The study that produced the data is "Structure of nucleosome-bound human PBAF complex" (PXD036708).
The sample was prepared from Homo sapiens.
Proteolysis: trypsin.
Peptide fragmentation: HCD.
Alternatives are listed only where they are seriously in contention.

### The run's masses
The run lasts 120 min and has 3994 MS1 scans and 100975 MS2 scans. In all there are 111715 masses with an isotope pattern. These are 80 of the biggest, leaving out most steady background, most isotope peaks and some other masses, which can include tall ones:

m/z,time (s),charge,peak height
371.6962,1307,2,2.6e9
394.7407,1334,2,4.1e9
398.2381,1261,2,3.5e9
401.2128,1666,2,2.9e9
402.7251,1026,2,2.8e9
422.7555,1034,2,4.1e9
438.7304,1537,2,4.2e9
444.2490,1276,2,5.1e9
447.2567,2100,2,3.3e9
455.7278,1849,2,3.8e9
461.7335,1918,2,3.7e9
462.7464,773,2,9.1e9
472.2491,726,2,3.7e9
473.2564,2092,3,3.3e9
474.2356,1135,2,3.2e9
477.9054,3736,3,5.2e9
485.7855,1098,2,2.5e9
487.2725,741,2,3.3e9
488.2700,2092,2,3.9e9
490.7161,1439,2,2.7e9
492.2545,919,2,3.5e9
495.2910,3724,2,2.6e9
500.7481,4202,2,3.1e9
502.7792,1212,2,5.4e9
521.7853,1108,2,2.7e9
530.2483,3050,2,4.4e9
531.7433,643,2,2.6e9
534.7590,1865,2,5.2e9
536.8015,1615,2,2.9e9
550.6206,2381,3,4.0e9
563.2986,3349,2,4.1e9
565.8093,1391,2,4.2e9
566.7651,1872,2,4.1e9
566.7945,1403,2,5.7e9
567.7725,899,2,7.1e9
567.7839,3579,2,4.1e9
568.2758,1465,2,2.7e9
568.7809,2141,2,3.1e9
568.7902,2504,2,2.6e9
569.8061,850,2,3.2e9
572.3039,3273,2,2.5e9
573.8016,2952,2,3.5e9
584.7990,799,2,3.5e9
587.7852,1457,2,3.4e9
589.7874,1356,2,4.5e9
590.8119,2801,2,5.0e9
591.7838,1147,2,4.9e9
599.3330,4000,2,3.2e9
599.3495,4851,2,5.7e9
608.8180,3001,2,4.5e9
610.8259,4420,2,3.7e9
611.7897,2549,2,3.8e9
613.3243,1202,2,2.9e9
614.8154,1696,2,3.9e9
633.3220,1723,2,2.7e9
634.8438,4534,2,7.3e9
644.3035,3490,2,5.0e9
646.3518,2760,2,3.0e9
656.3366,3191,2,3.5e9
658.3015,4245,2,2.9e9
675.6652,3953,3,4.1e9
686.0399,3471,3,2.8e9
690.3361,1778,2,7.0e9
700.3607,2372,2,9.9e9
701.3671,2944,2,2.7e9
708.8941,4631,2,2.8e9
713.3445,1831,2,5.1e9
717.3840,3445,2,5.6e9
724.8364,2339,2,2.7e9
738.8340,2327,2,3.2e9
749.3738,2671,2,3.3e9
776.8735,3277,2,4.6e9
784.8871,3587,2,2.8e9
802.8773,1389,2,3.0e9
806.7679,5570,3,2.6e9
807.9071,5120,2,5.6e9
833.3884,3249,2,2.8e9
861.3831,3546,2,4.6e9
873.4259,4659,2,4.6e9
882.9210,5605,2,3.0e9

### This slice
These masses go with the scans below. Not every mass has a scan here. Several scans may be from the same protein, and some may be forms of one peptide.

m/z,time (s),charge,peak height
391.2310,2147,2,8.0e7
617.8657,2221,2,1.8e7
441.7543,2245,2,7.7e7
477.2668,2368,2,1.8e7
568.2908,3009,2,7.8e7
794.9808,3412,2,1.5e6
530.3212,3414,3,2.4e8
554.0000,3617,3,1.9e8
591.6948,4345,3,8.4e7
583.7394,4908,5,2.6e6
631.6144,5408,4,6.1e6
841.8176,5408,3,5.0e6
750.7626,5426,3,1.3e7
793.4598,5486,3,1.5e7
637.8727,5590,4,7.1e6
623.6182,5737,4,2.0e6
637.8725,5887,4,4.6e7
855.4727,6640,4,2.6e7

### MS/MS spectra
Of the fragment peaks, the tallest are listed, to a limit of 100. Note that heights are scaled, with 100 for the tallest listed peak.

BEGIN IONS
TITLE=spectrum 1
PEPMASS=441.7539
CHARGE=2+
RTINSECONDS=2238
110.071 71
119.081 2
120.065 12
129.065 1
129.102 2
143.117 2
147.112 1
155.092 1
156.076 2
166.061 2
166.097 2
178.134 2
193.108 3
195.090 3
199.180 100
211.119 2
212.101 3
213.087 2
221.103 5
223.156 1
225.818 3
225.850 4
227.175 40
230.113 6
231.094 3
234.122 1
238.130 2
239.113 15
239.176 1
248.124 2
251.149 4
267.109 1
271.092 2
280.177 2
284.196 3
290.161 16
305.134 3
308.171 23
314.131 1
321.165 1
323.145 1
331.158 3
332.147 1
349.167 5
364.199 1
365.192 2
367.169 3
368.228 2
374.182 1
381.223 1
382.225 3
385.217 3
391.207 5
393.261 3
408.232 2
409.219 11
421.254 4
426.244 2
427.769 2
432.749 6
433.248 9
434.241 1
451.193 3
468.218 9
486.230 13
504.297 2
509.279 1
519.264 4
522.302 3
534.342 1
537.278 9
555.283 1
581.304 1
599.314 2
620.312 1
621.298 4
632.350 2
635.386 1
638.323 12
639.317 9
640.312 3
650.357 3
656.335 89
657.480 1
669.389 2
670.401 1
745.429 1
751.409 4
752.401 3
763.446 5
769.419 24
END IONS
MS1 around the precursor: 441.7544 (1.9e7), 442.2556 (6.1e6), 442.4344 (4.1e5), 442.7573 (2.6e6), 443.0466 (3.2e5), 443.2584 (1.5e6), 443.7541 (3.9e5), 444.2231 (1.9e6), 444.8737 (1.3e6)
Top hit: LLGIHTQT
ID confidence: confident
Protein: SWI/SNF-related matrix-associated actin-dependent regulator of chromatin subfamily D member 1 (SMARCD1, Q96GM5)
Annotated peaks: y1 at 120.065, y2 at 248.124, y3 at 349.167, y4 at 486.230, y5 at 599.314, y6 at 656.335, y7 at 769.419, y7^2+ at 385.217, b2 at 227.175, b3 at 284.196, b5 at 534.342, b6 at 635.386, b7 at 763.446, b7^2+ at 382.225, y2-H2O at 230.113, y2-NH3 at 231.094, y3-H2O at 331.158, y3-NH3 at 332.147, y4-H2O at 468.218, y5-H2O at 581.304, y6-H2O at 638.323, y7-H2O at 751.409, b7-H2O at 745.429, a2 at 199.180, parent-H2O^2+ at 432.749, internal HT-CO at 211.119, internal HT-H2O at 221.103, internal IH-CO at 223.156, internal HT at 239.113, internal IH at 251.149, internal GIH at 308.171, internal HTQ at 367.169, internal GIHT at 409.219, internal LGIH at 421.254, imm. H at 110.071

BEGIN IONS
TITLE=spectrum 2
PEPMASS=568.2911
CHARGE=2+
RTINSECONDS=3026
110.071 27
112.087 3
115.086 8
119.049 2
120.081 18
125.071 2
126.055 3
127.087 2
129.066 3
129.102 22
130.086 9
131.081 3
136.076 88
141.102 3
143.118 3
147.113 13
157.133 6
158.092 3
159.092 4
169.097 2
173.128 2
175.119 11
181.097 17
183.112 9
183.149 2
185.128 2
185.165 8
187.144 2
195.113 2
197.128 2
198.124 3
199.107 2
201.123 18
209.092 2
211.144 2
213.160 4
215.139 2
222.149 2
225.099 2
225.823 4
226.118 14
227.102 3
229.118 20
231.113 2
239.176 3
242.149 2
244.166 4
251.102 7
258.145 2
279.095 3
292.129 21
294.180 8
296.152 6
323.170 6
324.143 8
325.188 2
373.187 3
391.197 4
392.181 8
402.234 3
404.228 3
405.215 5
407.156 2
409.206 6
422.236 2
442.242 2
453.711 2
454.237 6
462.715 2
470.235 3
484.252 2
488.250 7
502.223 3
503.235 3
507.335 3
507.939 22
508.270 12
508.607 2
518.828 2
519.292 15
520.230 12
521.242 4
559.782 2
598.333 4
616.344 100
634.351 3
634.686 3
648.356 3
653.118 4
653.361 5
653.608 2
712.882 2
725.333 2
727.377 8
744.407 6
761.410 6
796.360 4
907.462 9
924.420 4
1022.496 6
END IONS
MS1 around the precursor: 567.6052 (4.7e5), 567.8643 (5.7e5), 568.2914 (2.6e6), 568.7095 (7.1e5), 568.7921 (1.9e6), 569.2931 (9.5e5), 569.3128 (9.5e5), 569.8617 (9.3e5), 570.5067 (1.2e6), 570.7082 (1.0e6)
Top hit: LDYQPPQFK
ID confidence: confident
Protein: SWI/SNF-related matrix-associated actin-dependent regulator of chromatin subfamily D member 1 (SMARCD1, Q96GM5) (or a close relative)
Annotated peaks: y1 at 147.113, y2 at 294.180, y3 at 422.236, y4 at 519.292, y5 at 616.344, y6 at 744.407, y7 at 907.462, y7^2+ at 454.237, y8 at 1022.496, b2 at 229.118, b3 at 392.181, y1-H2O at 129.102, y1-NH3 at 130.086, y3-H2O at 404.228, y3-NH3 at 405.215, y6-NH3 at 727.377, y8-NH3^2+ at 503.235, a2 at 201.123, parent-NH3^2+ at 559.782, internal PP at 195.113, internal QP-CO at 198.124, internal QP at 226.118, internal DY-CO at 251.102, internal DY at 279.095, internal YQ at 292.129, internal QPP at 323.170, internal PQF at 373.187, internal DYQ at 407.156, internal PPQF at 470.235, imm. F at 120.081, imm. Y at 136.076

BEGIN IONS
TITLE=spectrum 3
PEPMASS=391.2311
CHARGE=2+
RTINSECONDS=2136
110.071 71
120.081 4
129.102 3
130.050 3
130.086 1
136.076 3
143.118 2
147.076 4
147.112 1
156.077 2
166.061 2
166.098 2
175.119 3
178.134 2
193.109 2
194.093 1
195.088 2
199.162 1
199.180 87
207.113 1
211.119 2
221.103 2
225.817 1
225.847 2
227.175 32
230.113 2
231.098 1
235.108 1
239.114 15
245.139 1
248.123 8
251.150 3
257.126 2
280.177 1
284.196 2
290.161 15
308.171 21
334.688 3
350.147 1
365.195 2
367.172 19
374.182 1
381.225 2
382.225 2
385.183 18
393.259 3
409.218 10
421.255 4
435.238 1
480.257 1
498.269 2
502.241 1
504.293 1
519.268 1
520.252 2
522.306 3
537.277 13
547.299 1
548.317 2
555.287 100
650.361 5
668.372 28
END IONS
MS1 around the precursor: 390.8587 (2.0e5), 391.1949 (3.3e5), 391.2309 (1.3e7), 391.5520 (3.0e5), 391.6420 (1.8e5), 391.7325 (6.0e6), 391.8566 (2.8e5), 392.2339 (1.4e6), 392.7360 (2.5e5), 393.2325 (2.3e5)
Top hit: LLGLHTQ
ID confidence: tentative
Other contenders: LLGIHTQ [tentative]
Protein: SWI/SNF-related matrix-associated actin-dependent regulator of chromatin subfamily D member 1 (SMARCD1, Q96GM5) (or a close relative)
Annotated peaks (top candidate): y1 at 147.076, y2 at 248.123, y3 at 385.183, y4 at 498.269, y5 at 555.287, y6 at 668.372, y6^2+ at 334.688, b2 at 227.175, b3 at 284.196, y1-NH3 at 130.050, y2-H2O at 230.113, y2-NH3 at 231.098, y3-H2O at 367.172, y4-H2O at 480.257, y5-H2O at 537.277, y6-H2O at 650.361, a2 at 199.180, parent-H2O^2+ at 382.225, internal HT-CO at 211.119, internal HT-H2O at 221.103, internal HT at 239.114, internal LH at 251.150, internal GLH at 308.171, internal GLHT at 409.218, internal LGLH at 421.255, imm. H at 110.071

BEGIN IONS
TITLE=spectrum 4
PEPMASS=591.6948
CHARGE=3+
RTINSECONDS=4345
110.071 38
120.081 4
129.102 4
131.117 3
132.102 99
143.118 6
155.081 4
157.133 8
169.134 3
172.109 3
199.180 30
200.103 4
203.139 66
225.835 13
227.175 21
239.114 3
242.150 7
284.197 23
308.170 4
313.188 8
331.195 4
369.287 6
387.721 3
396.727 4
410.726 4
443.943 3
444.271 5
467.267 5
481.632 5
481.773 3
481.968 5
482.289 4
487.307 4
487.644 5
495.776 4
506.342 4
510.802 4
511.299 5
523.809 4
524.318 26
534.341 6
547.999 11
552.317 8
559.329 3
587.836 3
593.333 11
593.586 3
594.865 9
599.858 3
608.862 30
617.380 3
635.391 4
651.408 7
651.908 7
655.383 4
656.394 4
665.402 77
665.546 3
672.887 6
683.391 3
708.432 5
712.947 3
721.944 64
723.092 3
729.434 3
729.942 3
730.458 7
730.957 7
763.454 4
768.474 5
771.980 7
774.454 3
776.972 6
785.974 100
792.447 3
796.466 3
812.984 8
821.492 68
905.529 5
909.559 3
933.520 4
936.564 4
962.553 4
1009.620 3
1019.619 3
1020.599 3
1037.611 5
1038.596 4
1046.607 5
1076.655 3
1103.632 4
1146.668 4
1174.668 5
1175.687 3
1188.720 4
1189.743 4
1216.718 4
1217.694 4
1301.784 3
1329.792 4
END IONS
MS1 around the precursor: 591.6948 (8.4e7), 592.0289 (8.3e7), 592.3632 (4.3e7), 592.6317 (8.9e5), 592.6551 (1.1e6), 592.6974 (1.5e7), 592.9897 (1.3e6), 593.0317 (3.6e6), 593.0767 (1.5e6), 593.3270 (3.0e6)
Against scan 1, this peptide measures about 890.57 Da heavier. Recurring here: that scan's b2, b3, b5, b6 and b7.
Top hit: LLGIHTQTRPVIIQAL
ID confidence: confident
Protein: SWI/SNF-related matrix-associated actin-dependent regulator of chromatin subfamily D member 1 (SMARCD1, Q96GM5)
Annotated peaks: y1 at 132.102, y2 at 203.139, y3 at 331.195, b2 at 227.175, b3 at 284.197, b5 at 534.341, b6 at 635.391, b7 at 763.454, b9 at 1020.599, b9^2+ at 510.802, b10^2+ at 559.329, b11 at 1216.718, b11^2+ at 608.862, b12 at 1329.792, b12^2+ at 665.402, b13^2+ at 721.944, b14^2+ at 785.974, b15^2+ at 821.492, y3-H2O at 313.188, b6-H2O at 617.380, b11-H2O^2+ at 599.858, b12-H2O^2+ at 656.394, b13-H2O^2+ at 712.947, b14-H2O^2+ at 776.972, b15-NH3^2+ at 812.984, a2 at 199.180, a5 at 506.342, a11 at 1188.720, internal QA-CO at 172.109, internal QA at 200.103, internal HT at 239.114, internal IQ at 242.150, internal GIH at 308.170, imm. H at 110.071, b9^2+ M+1 at 511.299

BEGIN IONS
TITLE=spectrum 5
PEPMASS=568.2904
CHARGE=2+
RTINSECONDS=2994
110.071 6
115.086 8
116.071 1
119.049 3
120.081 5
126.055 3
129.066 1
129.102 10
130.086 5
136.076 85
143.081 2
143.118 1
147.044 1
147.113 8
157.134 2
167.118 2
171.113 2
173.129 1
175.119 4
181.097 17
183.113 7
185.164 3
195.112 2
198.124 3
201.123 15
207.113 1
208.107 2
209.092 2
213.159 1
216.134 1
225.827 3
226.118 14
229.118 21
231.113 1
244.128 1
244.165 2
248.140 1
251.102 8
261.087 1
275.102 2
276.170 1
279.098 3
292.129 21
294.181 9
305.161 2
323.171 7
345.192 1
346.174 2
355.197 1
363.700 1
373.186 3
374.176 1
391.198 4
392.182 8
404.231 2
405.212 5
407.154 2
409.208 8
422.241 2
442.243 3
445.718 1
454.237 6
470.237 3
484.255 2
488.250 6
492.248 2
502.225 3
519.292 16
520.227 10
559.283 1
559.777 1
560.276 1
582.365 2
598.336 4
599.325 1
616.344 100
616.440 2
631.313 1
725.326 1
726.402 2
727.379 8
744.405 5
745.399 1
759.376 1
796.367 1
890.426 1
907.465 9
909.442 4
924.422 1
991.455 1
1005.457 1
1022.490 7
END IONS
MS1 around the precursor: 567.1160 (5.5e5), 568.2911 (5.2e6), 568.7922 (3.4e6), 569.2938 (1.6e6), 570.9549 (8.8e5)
Same precursor as scan 2. Recurring here: that scan's y2, y3, y4, y5, y6, y7, y7^2+ and y8.
Top hit: LDYQPPQFK
ID confidence: confident
Protein: SWI/SNF-related matrix-associated actin-dependent regulator of chromatin subfamily D member 1 (SMARCD1, Q96GM5) (or a close relative)
Annotated peaks: y1 at 147.113, y2 at 294.181, y3 at 422.241, y4 at 519.292, y5 at 616.344, y6 at 744.405, y7 at 907.465, y7^2+ at 454.237, y8 at 1022.490, b2 at 229.118, b3 at 392.182, y1-H2O at 129.102, y1-NH3 at 130.086, y2-H2O at 276.170, y3-H2O at 404.231, y3-NH3 at 405.212, y6-NH3 at 727.379, y7-NH3^2+ at 445.718, y8-NH3 at 1005.457, b4-H2O at 502.225, a2 at 201.123, parent-H2O^2+ at 559.283, parent-NH3^2+ at 559.777, internal PP-CO at 167.118, internal PP at 195.112, internal QP-CO at 198.124, internal QP at 226.118, internal DY-CO at 251.102, internal DY at 279.098, internal YQ at 292.129, internal QPP at 323.171, internal PQF at 373.186, internal DYQ at 407.154, internal PPQF at 470.237, imm. F at 120.081, imm. Y at 136.076, parent-NH3^2+ M+1 at 560.276

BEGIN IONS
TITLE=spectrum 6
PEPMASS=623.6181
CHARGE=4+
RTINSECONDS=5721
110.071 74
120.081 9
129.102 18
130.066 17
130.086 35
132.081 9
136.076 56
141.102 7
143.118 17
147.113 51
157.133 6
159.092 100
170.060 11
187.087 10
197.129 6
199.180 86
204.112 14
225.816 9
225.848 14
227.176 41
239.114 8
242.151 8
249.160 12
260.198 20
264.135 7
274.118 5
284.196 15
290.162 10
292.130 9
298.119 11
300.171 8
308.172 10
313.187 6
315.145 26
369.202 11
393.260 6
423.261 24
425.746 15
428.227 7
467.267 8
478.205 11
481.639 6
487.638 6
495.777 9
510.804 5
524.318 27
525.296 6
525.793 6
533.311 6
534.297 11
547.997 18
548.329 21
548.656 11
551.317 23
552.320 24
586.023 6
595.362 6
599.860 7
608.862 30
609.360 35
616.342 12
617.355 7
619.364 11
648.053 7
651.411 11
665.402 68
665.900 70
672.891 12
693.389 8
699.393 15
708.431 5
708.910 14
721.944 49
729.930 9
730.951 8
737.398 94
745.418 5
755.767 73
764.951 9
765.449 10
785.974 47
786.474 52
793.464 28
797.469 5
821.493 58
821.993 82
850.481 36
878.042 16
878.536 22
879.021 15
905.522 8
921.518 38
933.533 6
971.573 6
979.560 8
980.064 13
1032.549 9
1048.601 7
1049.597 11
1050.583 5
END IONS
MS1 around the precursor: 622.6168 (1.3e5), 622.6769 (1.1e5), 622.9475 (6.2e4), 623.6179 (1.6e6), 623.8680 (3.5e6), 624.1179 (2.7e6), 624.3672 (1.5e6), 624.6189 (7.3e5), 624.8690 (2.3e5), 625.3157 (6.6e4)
Compared with scan 4, the neutral mass is about 718.38 Da heavier. Recurring here: that scan's b2, b3, b9^2+, b11^2+, b12^2+, b13^2+, b14^2+ and b15^2+. Moved by the same mass: scan 4's y1 to 850.481 (y6 here), y2 to 921.518 (y7 here).
Top hit: LLGIHTQTRPVIIQALWQYIK
ID confidence: confident
Protein: SWI/SNF-related matrix-associated actin-dependent regulator of chromatin subfamily D member 1 (SMARCD1, Q96GM5)
Annotated peaks: y1 at 147.113, y2 at 260.198, y3 at 423.261, y4 at 551.317, y5 at 737.398, y5^2+ at 369.202, y6 at 850.481, y6^2+ at 425.746, y7 at 921.518, y8^2+ at 525.296, y16^2+ at 979.560, y19^3+ at 755.767, y20^3+ at 793.464, b2 at 227.176, b3 at 284.196, b9^2+ at 510.804, b11^2+ at 608.862, b12^2+ at 665.402, b13^2+ at 721.944, b13^3+ at 481.639, b14^2+ at 785.974, b14^3+ at 524.318, b15^2+ at 821.493, b15^3+ at 547.997, b16^2+ at 878.042, y1-H2O at 129.102, y1-NH3 at 130.086, y4-H2O at 533.311, y4-NH3 at 534.297, y8-NH3 at 1032.549, b11-H2O^2+ at 599.860, a2 at 199.180, parent-NH3^4+ at 619.364, internal PV at 197.129, internal HT at 239.114, internal IQ at 242.151, internal QY-CO at 264.135, internal QY at 292.130, internal LW at 300.171, internal GIH at 308.172, internal IQA at 313.187, internal WQ at 315.145, internal LWQ at 428.227, internal WQY at 478.205, imm. H at 110.071, imm. Y at 136.076, imm. W at 159.092, y8^2+ M+1 at 525.793, b15^3+ M+1 at 548.329, b11^2+ M+1 at 609.360, b12^2+ M+1 at 665.900, b14^2+ M+1 at 786.474, b15^2+ M+1 at 821.993, b16^2+ M+1 at 878.536, y16^2+ M+1 at 980.064

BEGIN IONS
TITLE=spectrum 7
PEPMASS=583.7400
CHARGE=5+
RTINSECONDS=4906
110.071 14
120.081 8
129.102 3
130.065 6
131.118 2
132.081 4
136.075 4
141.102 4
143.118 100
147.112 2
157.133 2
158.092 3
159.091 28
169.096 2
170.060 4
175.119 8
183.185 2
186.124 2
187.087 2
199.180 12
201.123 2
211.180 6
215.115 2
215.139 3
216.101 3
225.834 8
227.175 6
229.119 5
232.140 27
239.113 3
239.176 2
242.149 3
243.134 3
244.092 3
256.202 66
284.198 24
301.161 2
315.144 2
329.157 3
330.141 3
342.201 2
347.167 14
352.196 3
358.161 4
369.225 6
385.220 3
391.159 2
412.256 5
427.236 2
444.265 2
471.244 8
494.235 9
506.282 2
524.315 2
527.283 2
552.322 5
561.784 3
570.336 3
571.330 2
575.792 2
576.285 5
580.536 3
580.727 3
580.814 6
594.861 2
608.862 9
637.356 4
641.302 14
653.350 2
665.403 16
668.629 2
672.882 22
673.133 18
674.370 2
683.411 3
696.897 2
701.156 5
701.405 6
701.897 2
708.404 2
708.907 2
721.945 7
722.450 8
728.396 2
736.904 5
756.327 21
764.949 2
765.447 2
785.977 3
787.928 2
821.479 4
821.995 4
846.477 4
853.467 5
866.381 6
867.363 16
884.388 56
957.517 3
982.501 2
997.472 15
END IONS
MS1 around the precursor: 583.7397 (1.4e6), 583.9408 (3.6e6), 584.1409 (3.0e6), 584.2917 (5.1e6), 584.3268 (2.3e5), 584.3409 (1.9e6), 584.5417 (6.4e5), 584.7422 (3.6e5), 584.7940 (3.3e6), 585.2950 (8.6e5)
Against scan 6, the neutral mass is about 423.22 Da heavier. Shared peaks include that scan's b2, b3, b11^2+, b12^2+, b13^2+, b14^2+, b14^3+ and y1. Moved by the same mass, divided by the ion's charge: scan 6's y2 to 683.411 (y5 here), y3 to 846.477 (y6 here), y5^2+ to 580.814 (y8^2+ here), y6^2+ to 637.356 (y9^2+ here), y8^2+ to 736.904 (y11^2+ here).
Top hit: LLGIHTQTRPVIIQALWQYIK(cam)THK
ID confidence: leaning
Protein: SWI/SNF-related matrix-associated actin-dependent regulator of chromatin subfamily D member 1 (SMARCD1, Q96GM5), if the peptide is right
Annotated peaks: y1 at 147.112, y3 at 385.220, y4 at 570.336, y5 at 683.411, y6 at 846.477, y8^2+ at 580.814, y9^2+ at 637.356, y10^2+ at 672.882, y11^2+ at 736.904, b2 at 227.175, b3 at 284.198, b11^2+ at 608.862, b12^2+ at 665.403, b13^2+ at 721.945, b14^2+ at 785.977, b14^3+ at 524.315, y1-H2O at 129.102, y4-H2O at 552.322, y7-NH3 at 957.517, y11-NH3^2+ at 728.396, a2 at 199.180, a3 at 256.202, internal IHT at 352.196, imm. H at 110.071, imm. Y at 136.075, imm. W at 159.091, b13^2+ M+1 at 722.450

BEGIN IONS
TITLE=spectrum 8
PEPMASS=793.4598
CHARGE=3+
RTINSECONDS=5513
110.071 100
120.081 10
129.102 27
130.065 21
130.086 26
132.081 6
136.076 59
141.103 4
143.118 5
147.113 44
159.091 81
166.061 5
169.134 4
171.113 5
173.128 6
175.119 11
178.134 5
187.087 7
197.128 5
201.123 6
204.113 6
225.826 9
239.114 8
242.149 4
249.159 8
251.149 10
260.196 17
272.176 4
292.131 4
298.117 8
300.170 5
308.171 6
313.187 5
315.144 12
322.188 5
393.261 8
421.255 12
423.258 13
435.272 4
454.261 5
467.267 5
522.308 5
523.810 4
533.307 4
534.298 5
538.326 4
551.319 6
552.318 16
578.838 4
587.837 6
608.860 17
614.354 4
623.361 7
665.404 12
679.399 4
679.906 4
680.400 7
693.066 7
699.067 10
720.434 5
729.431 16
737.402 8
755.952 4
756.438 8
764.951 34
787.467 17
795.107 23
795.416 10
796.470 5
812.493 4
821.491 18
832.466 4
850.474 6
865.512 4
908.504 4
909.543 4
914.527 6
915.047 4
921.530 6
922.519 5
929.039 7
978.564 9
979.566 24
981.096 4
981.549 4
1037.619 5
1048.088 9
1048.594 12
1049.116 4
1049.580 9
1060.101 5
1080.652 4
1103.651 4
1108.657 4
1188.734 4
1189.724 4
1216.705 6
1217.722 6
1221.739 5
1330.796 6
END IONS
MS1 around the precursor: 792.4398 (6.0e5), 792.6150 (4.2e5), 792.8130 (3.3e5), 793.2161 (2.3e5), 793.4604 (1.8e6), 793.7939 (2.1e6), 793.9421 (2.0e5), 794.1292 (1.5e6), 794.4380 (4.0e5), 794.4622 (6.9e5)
Compared with scan 6, this peptide measures about 113.09 Da lighter. Shared peaks include that scan's y1, y2, y3, y4, y5, y6, y7 and y16^2+. Shifted by that mass, divided by the ion's charge: scan 6's b3 to 171.113 (b2 here), b9^2+ to 454.261 (b8^2+ here), b11^2+ to 552.318 (b10^2+ here), b12^2+ to 608.860 (b11^2+ here), b13^2+ to 665.404 (b12^2+ here).
Top hit: LGIHTQTRPVIIQALWQYIK
ID confidence: confident
Protein: SWI/SNF-related matrix-associated actin-dependent regulator of chromatin subfamily D member 1 (SMARCD1, Q96GM5)
Annotated peaks: y1 at 147.113, y2 at 260.196, y3 at 423.258, y4 at 551.319, y5 at 737.402, y6 at 850.474, y7 at 921.530, y8 at 1049.580, y15^2+ at 929.039, y16^2+ at 979.566, y17^2+ at 1048.088, y17^3+ at 699.067, b2 at 171.113, b4 at 421.255, b5 at 522.308, b8^2+ at 454.261, b10^2+ at 552.318, b11 at 1216.705, b11^2+ at 608.860, b12^2+ at 665.404, b13^2+ at 729.431, b14^2+ at 764.951, b15^2+ at 821.491, b16^2+ at 914.527, b17^2+ at 978.564, b18^2+ at 1060.101, y1-H2O at 129.102, y1-NH3 at 130.086, y4-H2O at 533.307, y4-NH3 at 534.298, y11-NH3^2+ at 679.399, b13-H2O^2+ at 720.434, b14-H2O^2+ at 755.952, b14-NH3^2+ at 756.438, b15-H2O^2+ at 812.493, a2 at 143.118, a4 at 393.261, parent-H2O^3+ at 787.467, internal PV-CO at 169.134, internal PV at 197.128, internal HT at 239.114, internal IQ at 242.149, internal IH at 251.149, internal LW-CO at 272.176, internal QY at 292.131, internal LW at 300.170, internal GIH at 308.171, internal IQA at 313.187, internal WQ at 315.144, imm. H at 110.071, imm. Y at 136.076, imm. W at 159.091, y11-NH3^2+ M+1 at 679.906, y17^2+ M+1 at 1048.594

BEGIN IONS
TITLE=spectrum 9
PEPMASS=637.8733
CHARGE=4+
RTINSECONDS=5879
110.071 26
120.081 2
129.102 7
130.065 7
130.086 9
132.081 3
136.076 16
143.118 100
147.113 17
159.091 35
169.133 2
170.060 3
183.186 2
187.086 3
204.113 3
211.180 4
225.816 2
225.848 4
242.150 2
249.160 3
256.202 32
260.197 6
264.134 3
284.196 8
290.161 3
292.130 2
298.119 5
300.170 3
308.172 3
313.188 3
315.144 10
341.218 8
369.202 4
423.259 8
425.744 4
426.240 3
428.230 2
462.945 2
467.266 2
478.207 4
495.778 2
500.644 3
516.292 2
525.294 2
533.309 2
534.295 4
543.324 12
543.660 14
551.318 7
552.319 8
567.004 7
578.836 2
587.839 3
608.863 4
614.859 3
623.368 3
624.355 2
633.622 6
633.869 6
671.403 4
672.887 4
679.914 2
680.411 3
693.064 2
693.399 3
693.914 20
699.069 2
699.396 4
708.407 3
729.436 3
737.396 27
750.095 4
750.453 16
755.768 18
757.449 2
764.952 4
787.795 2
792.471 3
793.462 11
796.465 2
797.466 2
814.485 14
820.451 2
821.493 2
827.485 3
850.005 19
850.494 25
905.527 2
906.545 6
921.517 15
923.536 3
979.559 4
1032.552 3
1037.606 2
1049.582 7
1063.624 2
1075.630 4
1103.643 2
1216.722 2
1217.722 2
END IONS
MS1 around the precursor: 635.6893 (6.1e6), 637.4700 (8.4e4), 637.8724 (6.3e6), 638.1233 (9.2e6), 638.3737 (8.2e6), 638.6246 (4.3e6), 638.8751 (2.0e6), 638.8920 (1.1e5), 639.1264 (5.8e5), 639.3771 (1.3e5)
Relative to scan 6, this peptide measures about 57.02 Da heavier. The peaks in common include scan 6's y4, y5, y5^2+, y6^2+, y8^2+, y16^2+, y19^3+ and y20^3+. Shifted by that mass, divided by the ion's charge: scan 6's b2 to 284.196, b3 to 341.218, b12^2+ to 693.914, b13^2+ to 750.453, b13^3+ to 500.644.
Top hit: (cam)-LLGIHTQTRPVIIQALWQYIK
ID confidence: leaning
Protein: SWI/SNF-related matrix-associated actin-dependent regulator of chromatin subfamily D member 1 (SMARCD1, Q96GM5), if the peptide is right
Annotated peaks: y1 at 147.113, y2 at 260.197, y3 at 423.259, y4 at 551.318, y5 at 737.396, y5^2+ at 369.202, y6^2+ at 425.744, y8 at 1049.582, y8^2+ at 525.294, y16^2+ at 979.559, y17^3+ at 699.069, y19^3+ at 755.768, y20^3+ at 793.462, b2 at 284.196, b3 at 341.218, b8 at 921.517, b10^2+ at 587.839, b12^2+ at 693.914, b12^3+ at 462.945, b13^2+ at 750.453, b13^3+ at 500.644, b14^2+ at 814.485, b14^3+ at 543.324, b15^2+ at 850.005, b15^3+ at 567.004, b16^2+ at 906.545, b18^2+ at 1063.624, y1-H2O at 129.102, y1-NH3 at 130.086, y4-H2O at 533.309, y4-NH3 at 534.295, y8-NH3 at 1032.552, b10-H2O^2+ at 578.836, a1 at 143.118, a2 at 256.202, parent-NH3^4+ at 633.622, internal IQ at 242.150, internal QY-CO at 264.134, internal QY at 292.130, internal LW at 300.170, internal GIH at 308.172, internal IQA at 313.188, internal WQ at 315.144, internal LWQ at 428.230, internal WQY at 478.207, imm. H at 110.071, imm. Y at 136.076, imm. W at 159.091, b14^3+ M+1 at 543.660, parent-NH3^4+ M+1 at 633.869

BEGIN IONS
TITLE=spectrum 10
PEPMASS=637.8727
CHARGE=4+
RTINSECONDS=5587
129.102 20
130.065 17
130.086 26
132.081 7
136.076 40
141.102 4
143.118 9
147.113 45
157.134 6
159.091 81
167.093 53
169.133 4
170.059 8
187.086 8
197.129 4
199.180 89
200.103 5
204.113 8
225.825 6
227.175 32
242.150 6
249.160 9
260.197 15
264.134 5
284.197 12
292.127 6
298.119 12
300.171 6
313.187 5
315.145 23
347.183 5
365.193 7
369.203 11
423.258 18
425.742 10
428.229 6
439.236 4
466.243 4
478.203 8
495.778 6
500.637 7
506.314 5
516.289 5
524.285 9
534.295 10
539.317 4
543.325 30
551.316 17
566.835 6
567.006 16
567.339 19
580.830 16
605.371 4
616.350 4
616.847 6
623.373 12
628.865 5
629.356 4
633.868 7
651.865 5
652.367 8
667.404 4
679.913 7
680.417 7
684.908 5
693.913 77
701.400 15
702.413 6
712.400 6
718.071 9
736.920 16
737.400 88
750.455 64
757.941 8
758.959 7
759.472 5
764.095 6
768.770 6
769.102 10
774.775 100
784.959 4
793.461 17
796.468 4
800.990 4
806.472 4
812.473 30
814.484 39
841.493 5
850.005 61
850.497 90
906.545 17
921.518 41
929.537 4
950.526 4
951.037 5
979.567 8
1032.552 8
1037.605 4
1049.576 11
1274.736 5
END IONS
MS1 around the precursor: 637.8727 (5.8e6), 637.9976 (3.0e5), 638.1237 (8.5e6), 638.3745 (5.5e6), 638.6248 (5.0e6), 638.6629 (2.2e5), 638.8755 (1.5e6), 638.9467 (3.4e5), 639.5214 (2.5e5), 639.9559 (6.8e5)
Against scan 6, the neutral mass is about 57.02 Da heavier. The peaks in common include that scan's y1, y2, y3, y4, y5, y5^2+, y6^2+ and y16^2+. Shifted by that mass, divided by the ion's charge: scan 6's b9^2+ to 539.317, b12^2+ to 693.913, b13^2+ to 750.455, b13^3+ to 500.637, b14^2+ to 814.484.
Top hit: LLGIH(cam)TQTRPVIIQALWQYIK
ID confidence: leaning
Protein: SWI/SNF-related matrix-associated actin-dependent regulator of chromatin subfamily D member 1 (SMARCD1, Q96GM5), if the peptide is right
Annotated peaks: y1 at 147.113, y2 at 260.197, y3 at 423.258, y4 at 551.316, y5 at 737.400, y5^2+ at 369.203, y6^2+ at 425.742, y8 at 1049.576, y16^2+ at 979.567, y17^3+ at 718.071, y19^3+ at 774.775, y20^3+ at 812.473, b2 at 227.175, b3 at 284.197, b8 at 921.518, b9^2+ at 539.317, b12^2+ at 693.913, b13^2+ at 750.455, b13^3+ at 500.637, b14^2+ at 814.484, b14^3+ at 543.325, b15^2+ at 850.005, b15^3+ at 567.006, b16^2+ at 906.545, y1-H2O at 129.102, y1-NH3 at 130.086, y4-NH3 at 534.295, y8-NH3 at 1032.552, b11-NH3^2+ at 628.865, b12-H2O^2+ at 684.908, b15-NH3^2+ at 841.493, a2 at 199.180, parent^2+ at 1274.736, internal PV-CO at 169.133, internal PV at 197.129, internal QA at 200.103, internal IQ at 242.150, internal QY-CO at 264.134, internal QY at 292.127, internal LW at 300.171, internal IQA at 313.187, internal WQ at 315.145, internal GIH(cam) at 365.193, internal LWQ at 428.229, internal GIH(cam)T at 466.243, imm. Y at 136.076, imm. W at 159.091, b15^3+ M+1 at 567.339

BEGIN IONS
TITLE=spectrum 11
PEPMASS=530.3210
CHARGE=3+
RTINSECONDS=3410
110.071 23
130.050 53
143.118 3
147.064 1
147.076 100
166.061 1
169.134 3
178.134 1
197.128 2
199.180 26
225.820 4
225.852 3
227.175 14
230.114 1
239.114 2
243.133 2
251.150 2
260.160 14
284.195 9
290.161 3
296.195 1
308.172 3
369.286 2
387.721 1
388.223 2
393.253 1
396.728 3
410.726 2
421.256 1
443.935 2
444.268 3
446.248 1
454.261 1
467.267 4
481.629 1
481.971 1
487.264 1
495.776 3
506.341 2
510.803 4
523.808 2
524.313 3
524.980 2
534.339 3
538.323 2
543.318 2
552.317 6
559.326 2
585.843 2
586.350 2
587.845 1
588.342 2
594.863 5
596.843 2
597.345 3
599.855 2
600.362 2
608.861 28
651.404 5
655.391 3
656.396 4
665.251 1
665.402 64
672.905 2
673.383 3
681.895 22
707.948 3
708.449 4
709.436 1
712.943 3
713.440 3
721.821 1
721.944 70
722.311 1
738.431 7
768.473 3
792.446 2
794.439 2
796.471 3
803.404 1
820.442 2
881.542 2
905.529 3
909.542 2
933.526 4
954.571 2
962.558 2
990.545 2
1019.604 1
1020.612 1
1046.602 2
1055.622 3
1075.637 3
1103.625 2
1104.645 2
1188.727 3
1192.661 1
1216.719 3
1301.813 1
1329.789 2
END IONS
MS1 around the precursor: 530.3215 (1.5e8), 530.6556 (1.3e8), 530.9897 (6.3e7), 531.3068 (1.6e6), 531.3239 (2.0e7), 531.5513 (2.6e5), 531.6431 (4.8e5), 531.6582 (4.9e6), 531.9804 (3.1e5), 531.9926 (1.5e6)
Relative to scan 4, this peptide measures about 184.12 Da lighter. Recurring here: scan 4's b5, b9^2+, b10^2+, b11, b11^2+, b12, b12^2+ and b13^2+. Shifted by that mass: that scan's y3 to 147.076 (y1 here).
Top hit: LLGIHTQTRPVIIQ
ID confidence: confident
Protein: SWI/SNF-related matrix-associated actin-dependent regulator of chromatin subfamily D member 1 (SMARCD1, Q96GM5)
Annotated peaks: y1 at 147.076, y2 at 260.160, y8 at 954.571, y9 at 1055.622, y10^2+ at 596.843, y12^2+ at 681.895, y13^2+ at 738.431, b2 at 227.175, b3 at 284.195, b5 at 534.339, b9^2+ at 510.803, b10^2+ at 559.326, b11 at 1216.719, b11^2+ at 608.861, b12 at 1329.789, b12^2+ at 665.402, b13^2+ at 721.944, y1-NH3 at 130.050, y2-NH3 at 243.133, y12-NH3^2+ at 673.383, b11-H2O^2+ at 599.855, b12-H2O^2+ at 656.396, b13-H2O^2+ at 712.943, a2 at 199.180, a5 at 506.341, parent-H2O^3+ at 524.313, internal PV-CO at 169.134, internal PV at 197.128, internal TQ at 230.114, internal HT at 239.114, internal IH at 251.150, internal GIH at 308.172, internal LGIH at 421.256, internal TQTR at 487.264, imm. H at 110.071, y10^2+ M+1 at 597.345, b11-H2O^2+ M+1 at 600.362, b13-H2O^2+ M+1 at 713.440

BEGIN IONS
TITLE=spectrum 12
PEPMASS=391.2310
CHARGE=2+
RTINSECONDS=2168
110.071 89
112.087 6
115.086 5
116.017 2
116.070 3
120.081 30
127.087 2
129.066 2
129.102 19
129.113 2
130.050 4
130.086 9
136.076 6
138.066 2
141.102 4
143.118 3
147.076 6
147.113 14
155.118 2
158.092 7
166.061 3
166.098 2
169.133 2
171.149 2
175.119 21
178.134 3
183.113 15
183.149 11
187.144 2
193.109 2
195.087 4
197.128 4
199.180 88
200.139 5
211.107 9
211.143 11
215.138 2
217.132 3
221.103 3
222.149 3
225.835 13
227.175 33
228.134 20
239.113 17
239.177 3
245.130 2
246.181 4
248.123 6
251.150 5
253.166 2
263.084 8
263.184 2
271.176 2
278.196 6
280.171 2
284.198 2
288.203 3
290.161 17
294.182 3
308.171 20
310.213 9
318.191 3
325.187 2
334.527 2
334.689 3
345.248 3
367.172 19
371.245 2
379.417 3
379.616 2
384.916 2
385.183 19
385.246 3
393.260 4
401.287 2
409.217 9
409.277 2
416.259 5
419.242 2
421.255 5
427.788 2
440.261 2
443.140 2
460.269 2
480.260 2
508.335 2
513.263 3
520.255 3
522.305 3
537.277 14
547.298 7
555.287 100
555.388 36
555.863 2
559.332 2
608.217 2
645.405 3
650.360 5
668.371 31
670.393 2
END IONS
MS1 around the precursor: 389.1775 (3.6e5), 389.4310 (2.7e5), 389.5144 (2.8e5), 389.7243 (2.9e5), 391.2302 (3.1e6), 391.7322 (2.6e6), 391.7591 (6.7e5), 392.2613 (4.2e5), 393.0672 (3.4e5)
Top hit: LLGLHTQ
ID confidence: tentative
Other contenders: LLGIHTQ [tentative]
Protein: SWI/SNF-related matrix-associated actin-dependent regulator of chromatin subfamily D member 1 (SMARCD1, Q96GM5) (or a close relative)
Annotated peaks (top candidate): y1 at 147.076, y2 at 248.123, y3 at 385.183, y5 at 555.287, y6 at 668.371, y6^2+ at 334.689, b2 at 227.175, b3 at 284.198, y1-H2O at 129.066, y1-NH3 at 130.050, y3-H2O at 367.172, y4-H2O at 480.260, y5-H2O at 537.277, y6-H2O at 650.360, a2 at 199.180, internal HT-H2O at 221.103, internal HT at 239.113, internal LH at 251.150, internal GLH at 308.171, internal GLHT at 409.217, internal LGLH at 421.255, imm. H at 110.071

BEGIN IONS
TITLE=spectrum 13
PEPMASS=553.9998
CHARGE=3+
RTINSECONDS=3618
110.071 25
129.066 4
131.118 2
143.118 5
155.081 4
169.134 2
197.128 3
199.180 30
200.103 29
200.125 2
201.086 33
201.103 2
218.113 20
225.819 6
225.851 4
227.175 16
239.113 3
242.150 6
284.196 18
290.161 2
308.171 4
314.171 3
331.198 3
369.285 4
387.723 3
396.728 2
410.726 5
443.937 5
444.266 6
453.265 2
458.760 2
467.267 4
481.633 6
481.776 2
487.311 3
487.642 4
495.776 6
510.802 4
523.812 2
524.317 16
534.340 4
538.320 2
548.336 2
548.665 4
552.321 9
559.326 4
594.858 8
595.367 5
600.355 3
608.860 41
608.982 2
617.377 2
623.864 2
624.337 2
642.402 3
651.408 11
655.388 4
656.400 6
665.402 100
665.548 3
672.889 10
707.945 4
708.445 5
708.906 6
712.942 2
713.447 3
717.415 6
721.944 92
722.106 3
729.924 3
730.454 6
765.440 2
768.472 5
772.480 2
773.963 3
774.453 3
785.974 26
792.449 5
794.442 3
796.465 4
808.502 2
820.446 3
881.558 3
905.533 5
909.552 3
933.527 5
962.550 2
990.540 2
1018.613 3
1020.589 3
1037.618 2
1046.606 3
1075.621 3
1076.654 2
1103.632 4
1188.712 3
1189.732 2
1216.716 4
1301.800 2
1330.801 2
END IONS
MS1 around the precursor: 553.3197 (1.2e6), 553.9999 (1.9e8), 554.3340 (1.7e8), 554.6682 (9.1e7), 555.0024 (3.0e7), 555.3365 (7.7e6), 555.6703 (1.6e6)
Compared with scan 11, this peptide measures about 71.04 Da heavier. The peaks in common include scan 11's b3, b5, b9^2+, b10^2+, b11, b11^2+, b12^2+ and b13^2+. Moved by the same mass, divided by the ion's charge: scan 11's y1 to 218.113 (y2 here), y2 to 331.198 (y3 here), y12^2+ to 717.415 (y13^2+ here).
Top hit: LLGIHTQTRPVIIQA
ID confidence: confident
Protein: SWI/SNF-related matrix-associated actin-dependent regulator of chromatin subfamily D member 1 (SMARCD1, Q96GM5)
Annotated peaks: y2 at 218.113, y3 at 331.198, y13^2+ at 717.415, b2 at 227.175, b3 at 284.196, b5 at 534.340, b9 at 1020.589, b9^2+ at 510.802, b10^2+ at 559.326, b11 at 1216.716, b11^2+ at 608.860, b12^2+ at 665.402, b13^2+ at 721.944, b14^2+ at 785.974, y2-H2O at 200.103, y2-NH3 at 201.086, y3-NH3 at 314.171, y13-NH3^2+ at 708.906, y14-NH3^2+ at 765.440, b6-H2O at 617.377, b12-H2O^2+ at 656.400, b13-H2O^2+ at 712.942, a2 at 199.180, a11 at 1188.712, internal PV-CO at 169.134, internal PV at 197.128, internal HT at 239.113, internal IQ at 242.150, internal GIH at 308.171, imm. H at 110.071, b13-H2O^2+ M+1 at 713.447

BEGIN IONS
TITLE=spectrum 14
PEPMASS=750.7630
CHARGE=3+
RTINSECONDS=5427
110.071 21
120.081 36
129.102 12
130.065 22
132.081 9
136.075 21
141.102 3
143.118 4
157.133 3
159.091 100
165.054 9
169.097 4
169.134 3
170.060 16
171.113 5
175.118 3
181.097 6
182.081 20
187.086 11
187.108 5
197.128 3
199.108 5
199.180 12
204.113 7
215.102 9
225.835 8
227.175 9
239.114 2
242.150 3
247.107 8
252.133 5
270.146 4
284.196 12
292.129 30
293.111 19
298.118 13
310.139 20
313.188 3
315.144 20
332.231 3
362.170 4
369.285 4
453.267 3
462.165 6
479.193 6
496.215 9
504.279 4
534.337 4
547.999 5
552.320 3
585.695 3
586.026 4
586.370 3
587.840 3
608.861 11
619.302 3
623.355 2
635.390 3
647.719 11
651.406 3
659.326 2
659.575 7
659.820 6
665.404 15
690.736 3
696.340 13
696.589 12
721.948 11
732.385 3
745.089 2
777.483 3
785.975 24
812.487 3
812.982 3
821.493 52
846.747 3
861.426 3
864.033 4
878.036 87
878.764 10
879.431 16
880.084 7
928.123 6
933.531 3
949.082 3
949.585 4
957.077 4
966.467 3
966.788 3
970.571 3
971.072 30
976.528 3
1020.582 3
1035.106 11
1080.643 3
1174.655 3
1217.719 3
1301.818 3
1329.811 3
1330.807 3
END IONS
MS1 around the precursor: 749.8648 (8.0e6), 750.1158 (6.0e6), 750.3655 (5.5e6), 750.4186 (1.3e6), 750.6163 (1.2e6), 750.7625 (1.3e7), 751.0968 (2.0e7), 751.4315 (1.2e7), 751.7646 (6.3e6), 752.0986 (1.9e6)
Compared with scan 6, this peptide measures about 241.18 Da lighter. Shared peaks include scan 6's b2, b3, b11^2+, b12^2+, b13^2+, b14^2+, b15^2+ and b16^2+. Moved by the same mass: that scan's y3 to 182.081 (y1 here), y4 to 310.139 (y2 here), y5 to 496.215 (y3 here).
Top hit: LLGIHTQTRPVIIQALWQY
ID confidence: confident
Protein: SWI/SNF-related matrix-associated actin-dependent regulator of chromatin subfamily D member 1 (SMARCD1, Q96GM5)
Annotated peaks: y1 at 182.081, y2 at 310.139, y3 at 496.215, b2 at 227.175, b3 at 284.196, b5 at 534.337, b6 at 635.390, b9 at 1020.582, b11^2+ at 608.861, b12 at 1329.811, b12^2+ at 665.404, b13^2+ at 721.948, b14^2+ at 785.975, b15^2+ at 821.493, b16^2+ at 878.036, b17^2+ at 971.072, b18^2+ at 1035.106, y2-H2O at 292.129, y2-NH3 at 293.111, y3-NH3 at 479.193, b15-H2O^2+ at 812.487, b15-NH3^2+ at 812.982, a2 at 199.180, parent-NH3^3+ at 745.089, internal LG-CO at 143.118, internal PV-CO at 169.134, internal LG at 171.113, internal PV at 197.128, internal HT at 239.114, internal IQ at 242.150, internal IQA at 313.188, internal WQ at 315.144, imm. H at 110.071, imm. Y at 136.075, imm. W at 159.091, b12 M+1 at 1330.807

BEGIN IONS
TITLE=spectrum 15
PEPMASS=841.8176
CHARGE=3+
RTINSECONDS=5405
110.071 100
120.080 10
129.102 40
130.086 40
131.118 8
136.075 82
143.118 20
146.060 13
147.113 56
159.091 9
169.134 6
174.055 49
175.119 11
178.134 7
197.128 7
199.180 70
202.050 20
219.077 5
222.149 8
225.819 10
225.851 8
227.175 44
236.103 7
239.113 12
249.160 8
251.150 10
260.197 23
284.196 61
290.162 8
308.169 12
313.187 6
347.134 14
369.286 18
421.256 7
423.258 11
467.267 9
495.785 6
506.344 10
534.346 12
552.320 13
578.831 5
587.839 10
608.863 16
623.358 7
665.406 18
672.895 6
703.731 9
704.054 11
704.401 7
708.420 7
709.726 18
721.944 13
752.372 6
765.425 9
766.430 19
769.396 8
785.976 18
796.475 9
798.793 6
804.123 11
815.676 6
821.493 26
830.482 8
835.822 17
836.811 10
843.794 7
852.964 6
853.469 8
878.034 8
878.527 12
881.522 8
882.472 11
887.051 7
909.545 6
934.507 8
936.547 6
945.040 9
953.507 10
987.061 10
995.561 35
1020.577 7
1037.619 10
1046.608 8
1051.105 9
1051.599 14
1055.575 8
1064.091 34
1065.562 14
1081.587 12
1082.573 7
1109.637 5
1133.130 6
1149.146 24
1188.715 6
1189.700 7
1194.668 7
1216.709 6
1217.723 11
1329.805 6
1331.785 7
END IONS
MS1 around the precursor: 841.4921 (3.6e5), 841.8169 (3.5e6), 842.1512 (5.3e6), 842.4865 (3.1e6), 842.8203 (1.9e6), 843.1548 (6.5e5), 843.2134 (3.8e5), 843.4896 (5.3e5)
Relative to scan 6, this peptide measures about 31.99 Da heavier. Recurring here: scan 6's b12^2+, b13^2+, b14^2+, b15^2+, b16^2+, y1, y2 and y3. Shifted by that mass, divided by the ion's charge: scan 6's y5 to 769.396, y6 to 882.472, y7 to 953.507, y16^2+ to 995.561, y19^3+ to 766.430.
Top hit: LLGIHTQTRPVIIQALW(diox)QYIK
ID confidence: fairly confident
Protein: SWI/SNF-related matrix-associated actin-dependent regulator of chromatin subfamily D member 1 (SMARCD1, Q96GM5)
Annotated peaks: y1 at 147.113, y2 at 260.197, y3 at 423.258, y5 at 769.396, y6 at 882.472, y7 at 953.507, y9 at 1194.668, y13^2+ at 830.482, y15^2+ at 945.040, y16^2+ at 995.561, y17^2+ at 1064.091, y19^2+ at 1149.146, y19^3+ at 766.430, y20^3+ at 804.123, b2 at 227.175, b3 at 284.196, b5 at 534.346, b11 at 1216.709, b11^2+ at 608.863, b12 at 1329.805, b12^2+ at 665.406, b13^2+ at 721.944, b14^2+ at 785.976, b15^2+ at 821.493, b16^2+ at 878.034, b17^2+ at 987.061, b18^2+ at 1051.105, y1-H2O at 129.102, y1-NH3 at 130.086, y5-NH3 at 752.372, y17-NH3^2+ at 1055.575, a2 at 199.180, a5 at 506.344, a11 at 1188.715, parent-H2O^3+ at 835.822, internal PV-CO at 169.134, internal PV at 197.128, internal HT at 239.113, internal IH at 251.150, internal GIH at 308.169, internal IQA at 313.187, internal W(diox)Q at 347.134, internal LGIH at 421.256, imm. H at 110.071, imm. Y at 136.075, imm. W at 159.091, b18^2+ M+1 at 1051.599

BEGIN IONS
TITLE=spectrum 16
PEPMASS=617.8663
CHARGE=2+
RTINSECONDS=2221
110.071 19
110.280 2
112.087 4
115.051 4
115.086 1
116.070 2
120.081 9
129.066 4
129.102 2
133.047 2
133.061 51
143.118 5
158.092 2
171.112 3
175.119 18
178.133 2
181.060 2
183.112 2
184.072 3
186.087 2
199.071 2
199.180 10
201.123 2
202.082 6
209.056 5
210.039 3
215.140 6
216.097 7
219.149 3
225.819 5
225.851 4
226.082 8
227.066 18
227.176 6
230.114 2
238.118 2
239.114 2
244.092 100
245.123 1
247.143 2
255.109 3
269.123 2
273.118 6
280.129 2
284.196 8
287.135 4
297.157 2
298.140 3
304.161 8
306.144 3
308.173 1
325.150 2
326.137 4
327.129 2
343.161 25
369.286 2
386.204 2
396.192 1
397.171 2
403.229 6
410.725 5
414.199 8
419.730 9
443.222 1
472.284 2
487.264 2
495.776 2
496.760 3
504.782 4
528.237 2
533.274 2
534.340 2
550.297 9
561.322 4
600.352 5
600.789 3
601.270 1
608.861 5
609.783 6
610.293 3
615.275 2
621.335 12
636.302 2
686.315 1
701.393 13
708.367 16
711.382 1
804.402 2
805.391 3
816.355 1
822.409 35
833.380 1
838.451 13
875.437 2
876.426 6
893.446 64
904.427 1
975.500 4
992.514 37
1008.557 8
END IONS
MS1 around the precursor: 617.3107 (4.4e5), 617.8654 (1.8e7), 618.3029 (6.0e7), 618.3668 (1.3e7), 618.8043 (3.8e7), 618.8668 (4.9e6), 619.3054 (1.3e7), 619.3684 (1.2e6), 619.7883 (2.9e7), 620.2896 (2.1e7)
Relative to scan 1, this peptide measures about 352.22 Da heavier. Recurring here: that scan's b2, b3 and b5. Shifted by that mass: scan 1's y1 to 472.284 (y4 here), y2 to 600.352 (y5 here), y3 to 701.393 (y6 here), y4 to 838.451 (y7 here), y6 to 1008.557 (y9 here).
Top hit: LLGIHTQTRPV
ID confidence: fairly confident
Protein: SWI/SNF-related matrix-associated actin-dependent regulator of chromatin subfamily D member 1 (SMARCD1, Q96GM5)
Annotated peaks: y2 at 215.140, y4 at 472.284, y5 at 600.352, y6 at 701.393, y7 at 838.451, y7^2+ at 419.730, y9 at 1008.557, y9^2+ at 504.782, y10^2+ at 561.322, b2 at 227.176, b3 at 284.196, b5 at 534.340, y7-H2O^2+ at 410.725, y9-H2O^2+ at 495.776, a2 at 199.180, parent-H2O^2+ at 608.861, imm. H at 110.071, imm. R-NH3 at 112.087

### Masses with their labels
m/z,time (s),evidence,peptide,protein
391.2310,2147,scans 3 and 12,LLGLHTQ (I or L uncertain),SMARCD1 (or a close relative)
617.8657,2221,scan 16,LLGIHTQTRPV,SMARCD1
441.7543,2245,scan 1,LLGIHTQT,SMARCD1
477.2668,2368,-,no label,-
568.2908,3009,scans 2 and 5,LDYQPPQFK,SMARCD1 (or a close relative)
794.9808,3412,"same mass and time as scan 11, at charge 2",LLGIHTQTRPVIIQ,SMARCD1
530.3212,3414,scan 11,LLGIHTQTRPVIIQ,SMARCD1
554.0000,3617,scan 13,LLGIHTQTRPVIIQA,SMARCD1
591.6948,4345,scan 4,LLGIHTQTRPVIIQAL,SMARCD1
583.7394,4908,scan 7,LLGIHTQTRPVIIQALWQYIK(cam)THK (uncertain),"SMARCD1, if the peptide is right"
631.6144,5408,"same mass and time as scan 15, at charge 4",LLGIHTQTRPVIIQALW(diox)QYIK,SMARCD1
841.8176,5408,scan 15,LLGIHTQTRPVIIQALW(diox)QYIK,SMARCD1
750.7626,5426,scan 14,LLGIHTQTRPVIIQALWQY,SMARCD1
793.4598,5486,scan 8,LGIHTQTRPVIIQALWQYIK,SMARCD1
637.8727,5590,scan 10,LLGIH(cam)TQTRPVIIQALWQYIK (uncertain),"SMARCD1, if the peptide is right"
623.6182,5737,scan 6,LLGIHTQTRPVIIQALWQYIK,SMARCD1
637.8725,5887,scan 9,(cam)-LLGIHTQTRPVIIQALWQYIK (uncertain),"SMARCD1, if the peptide is right"
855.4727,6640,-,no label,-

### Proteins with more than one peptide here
- Scans 1, 2, 3, 4, 5, 6, 8, 11, 12, 13, 14, 15 and 16: 10 peptides of SWI/SNF-related matrix-associated actin-dependent regulator of chromatin subfamily D member 1 (SMARCD1, Q96GM5). These scans cover residues 288-296 and 304-324 of its 515 residues. 2 of the peptides could also come from a close relative. Scans 7, 9 and 10 may belong here too.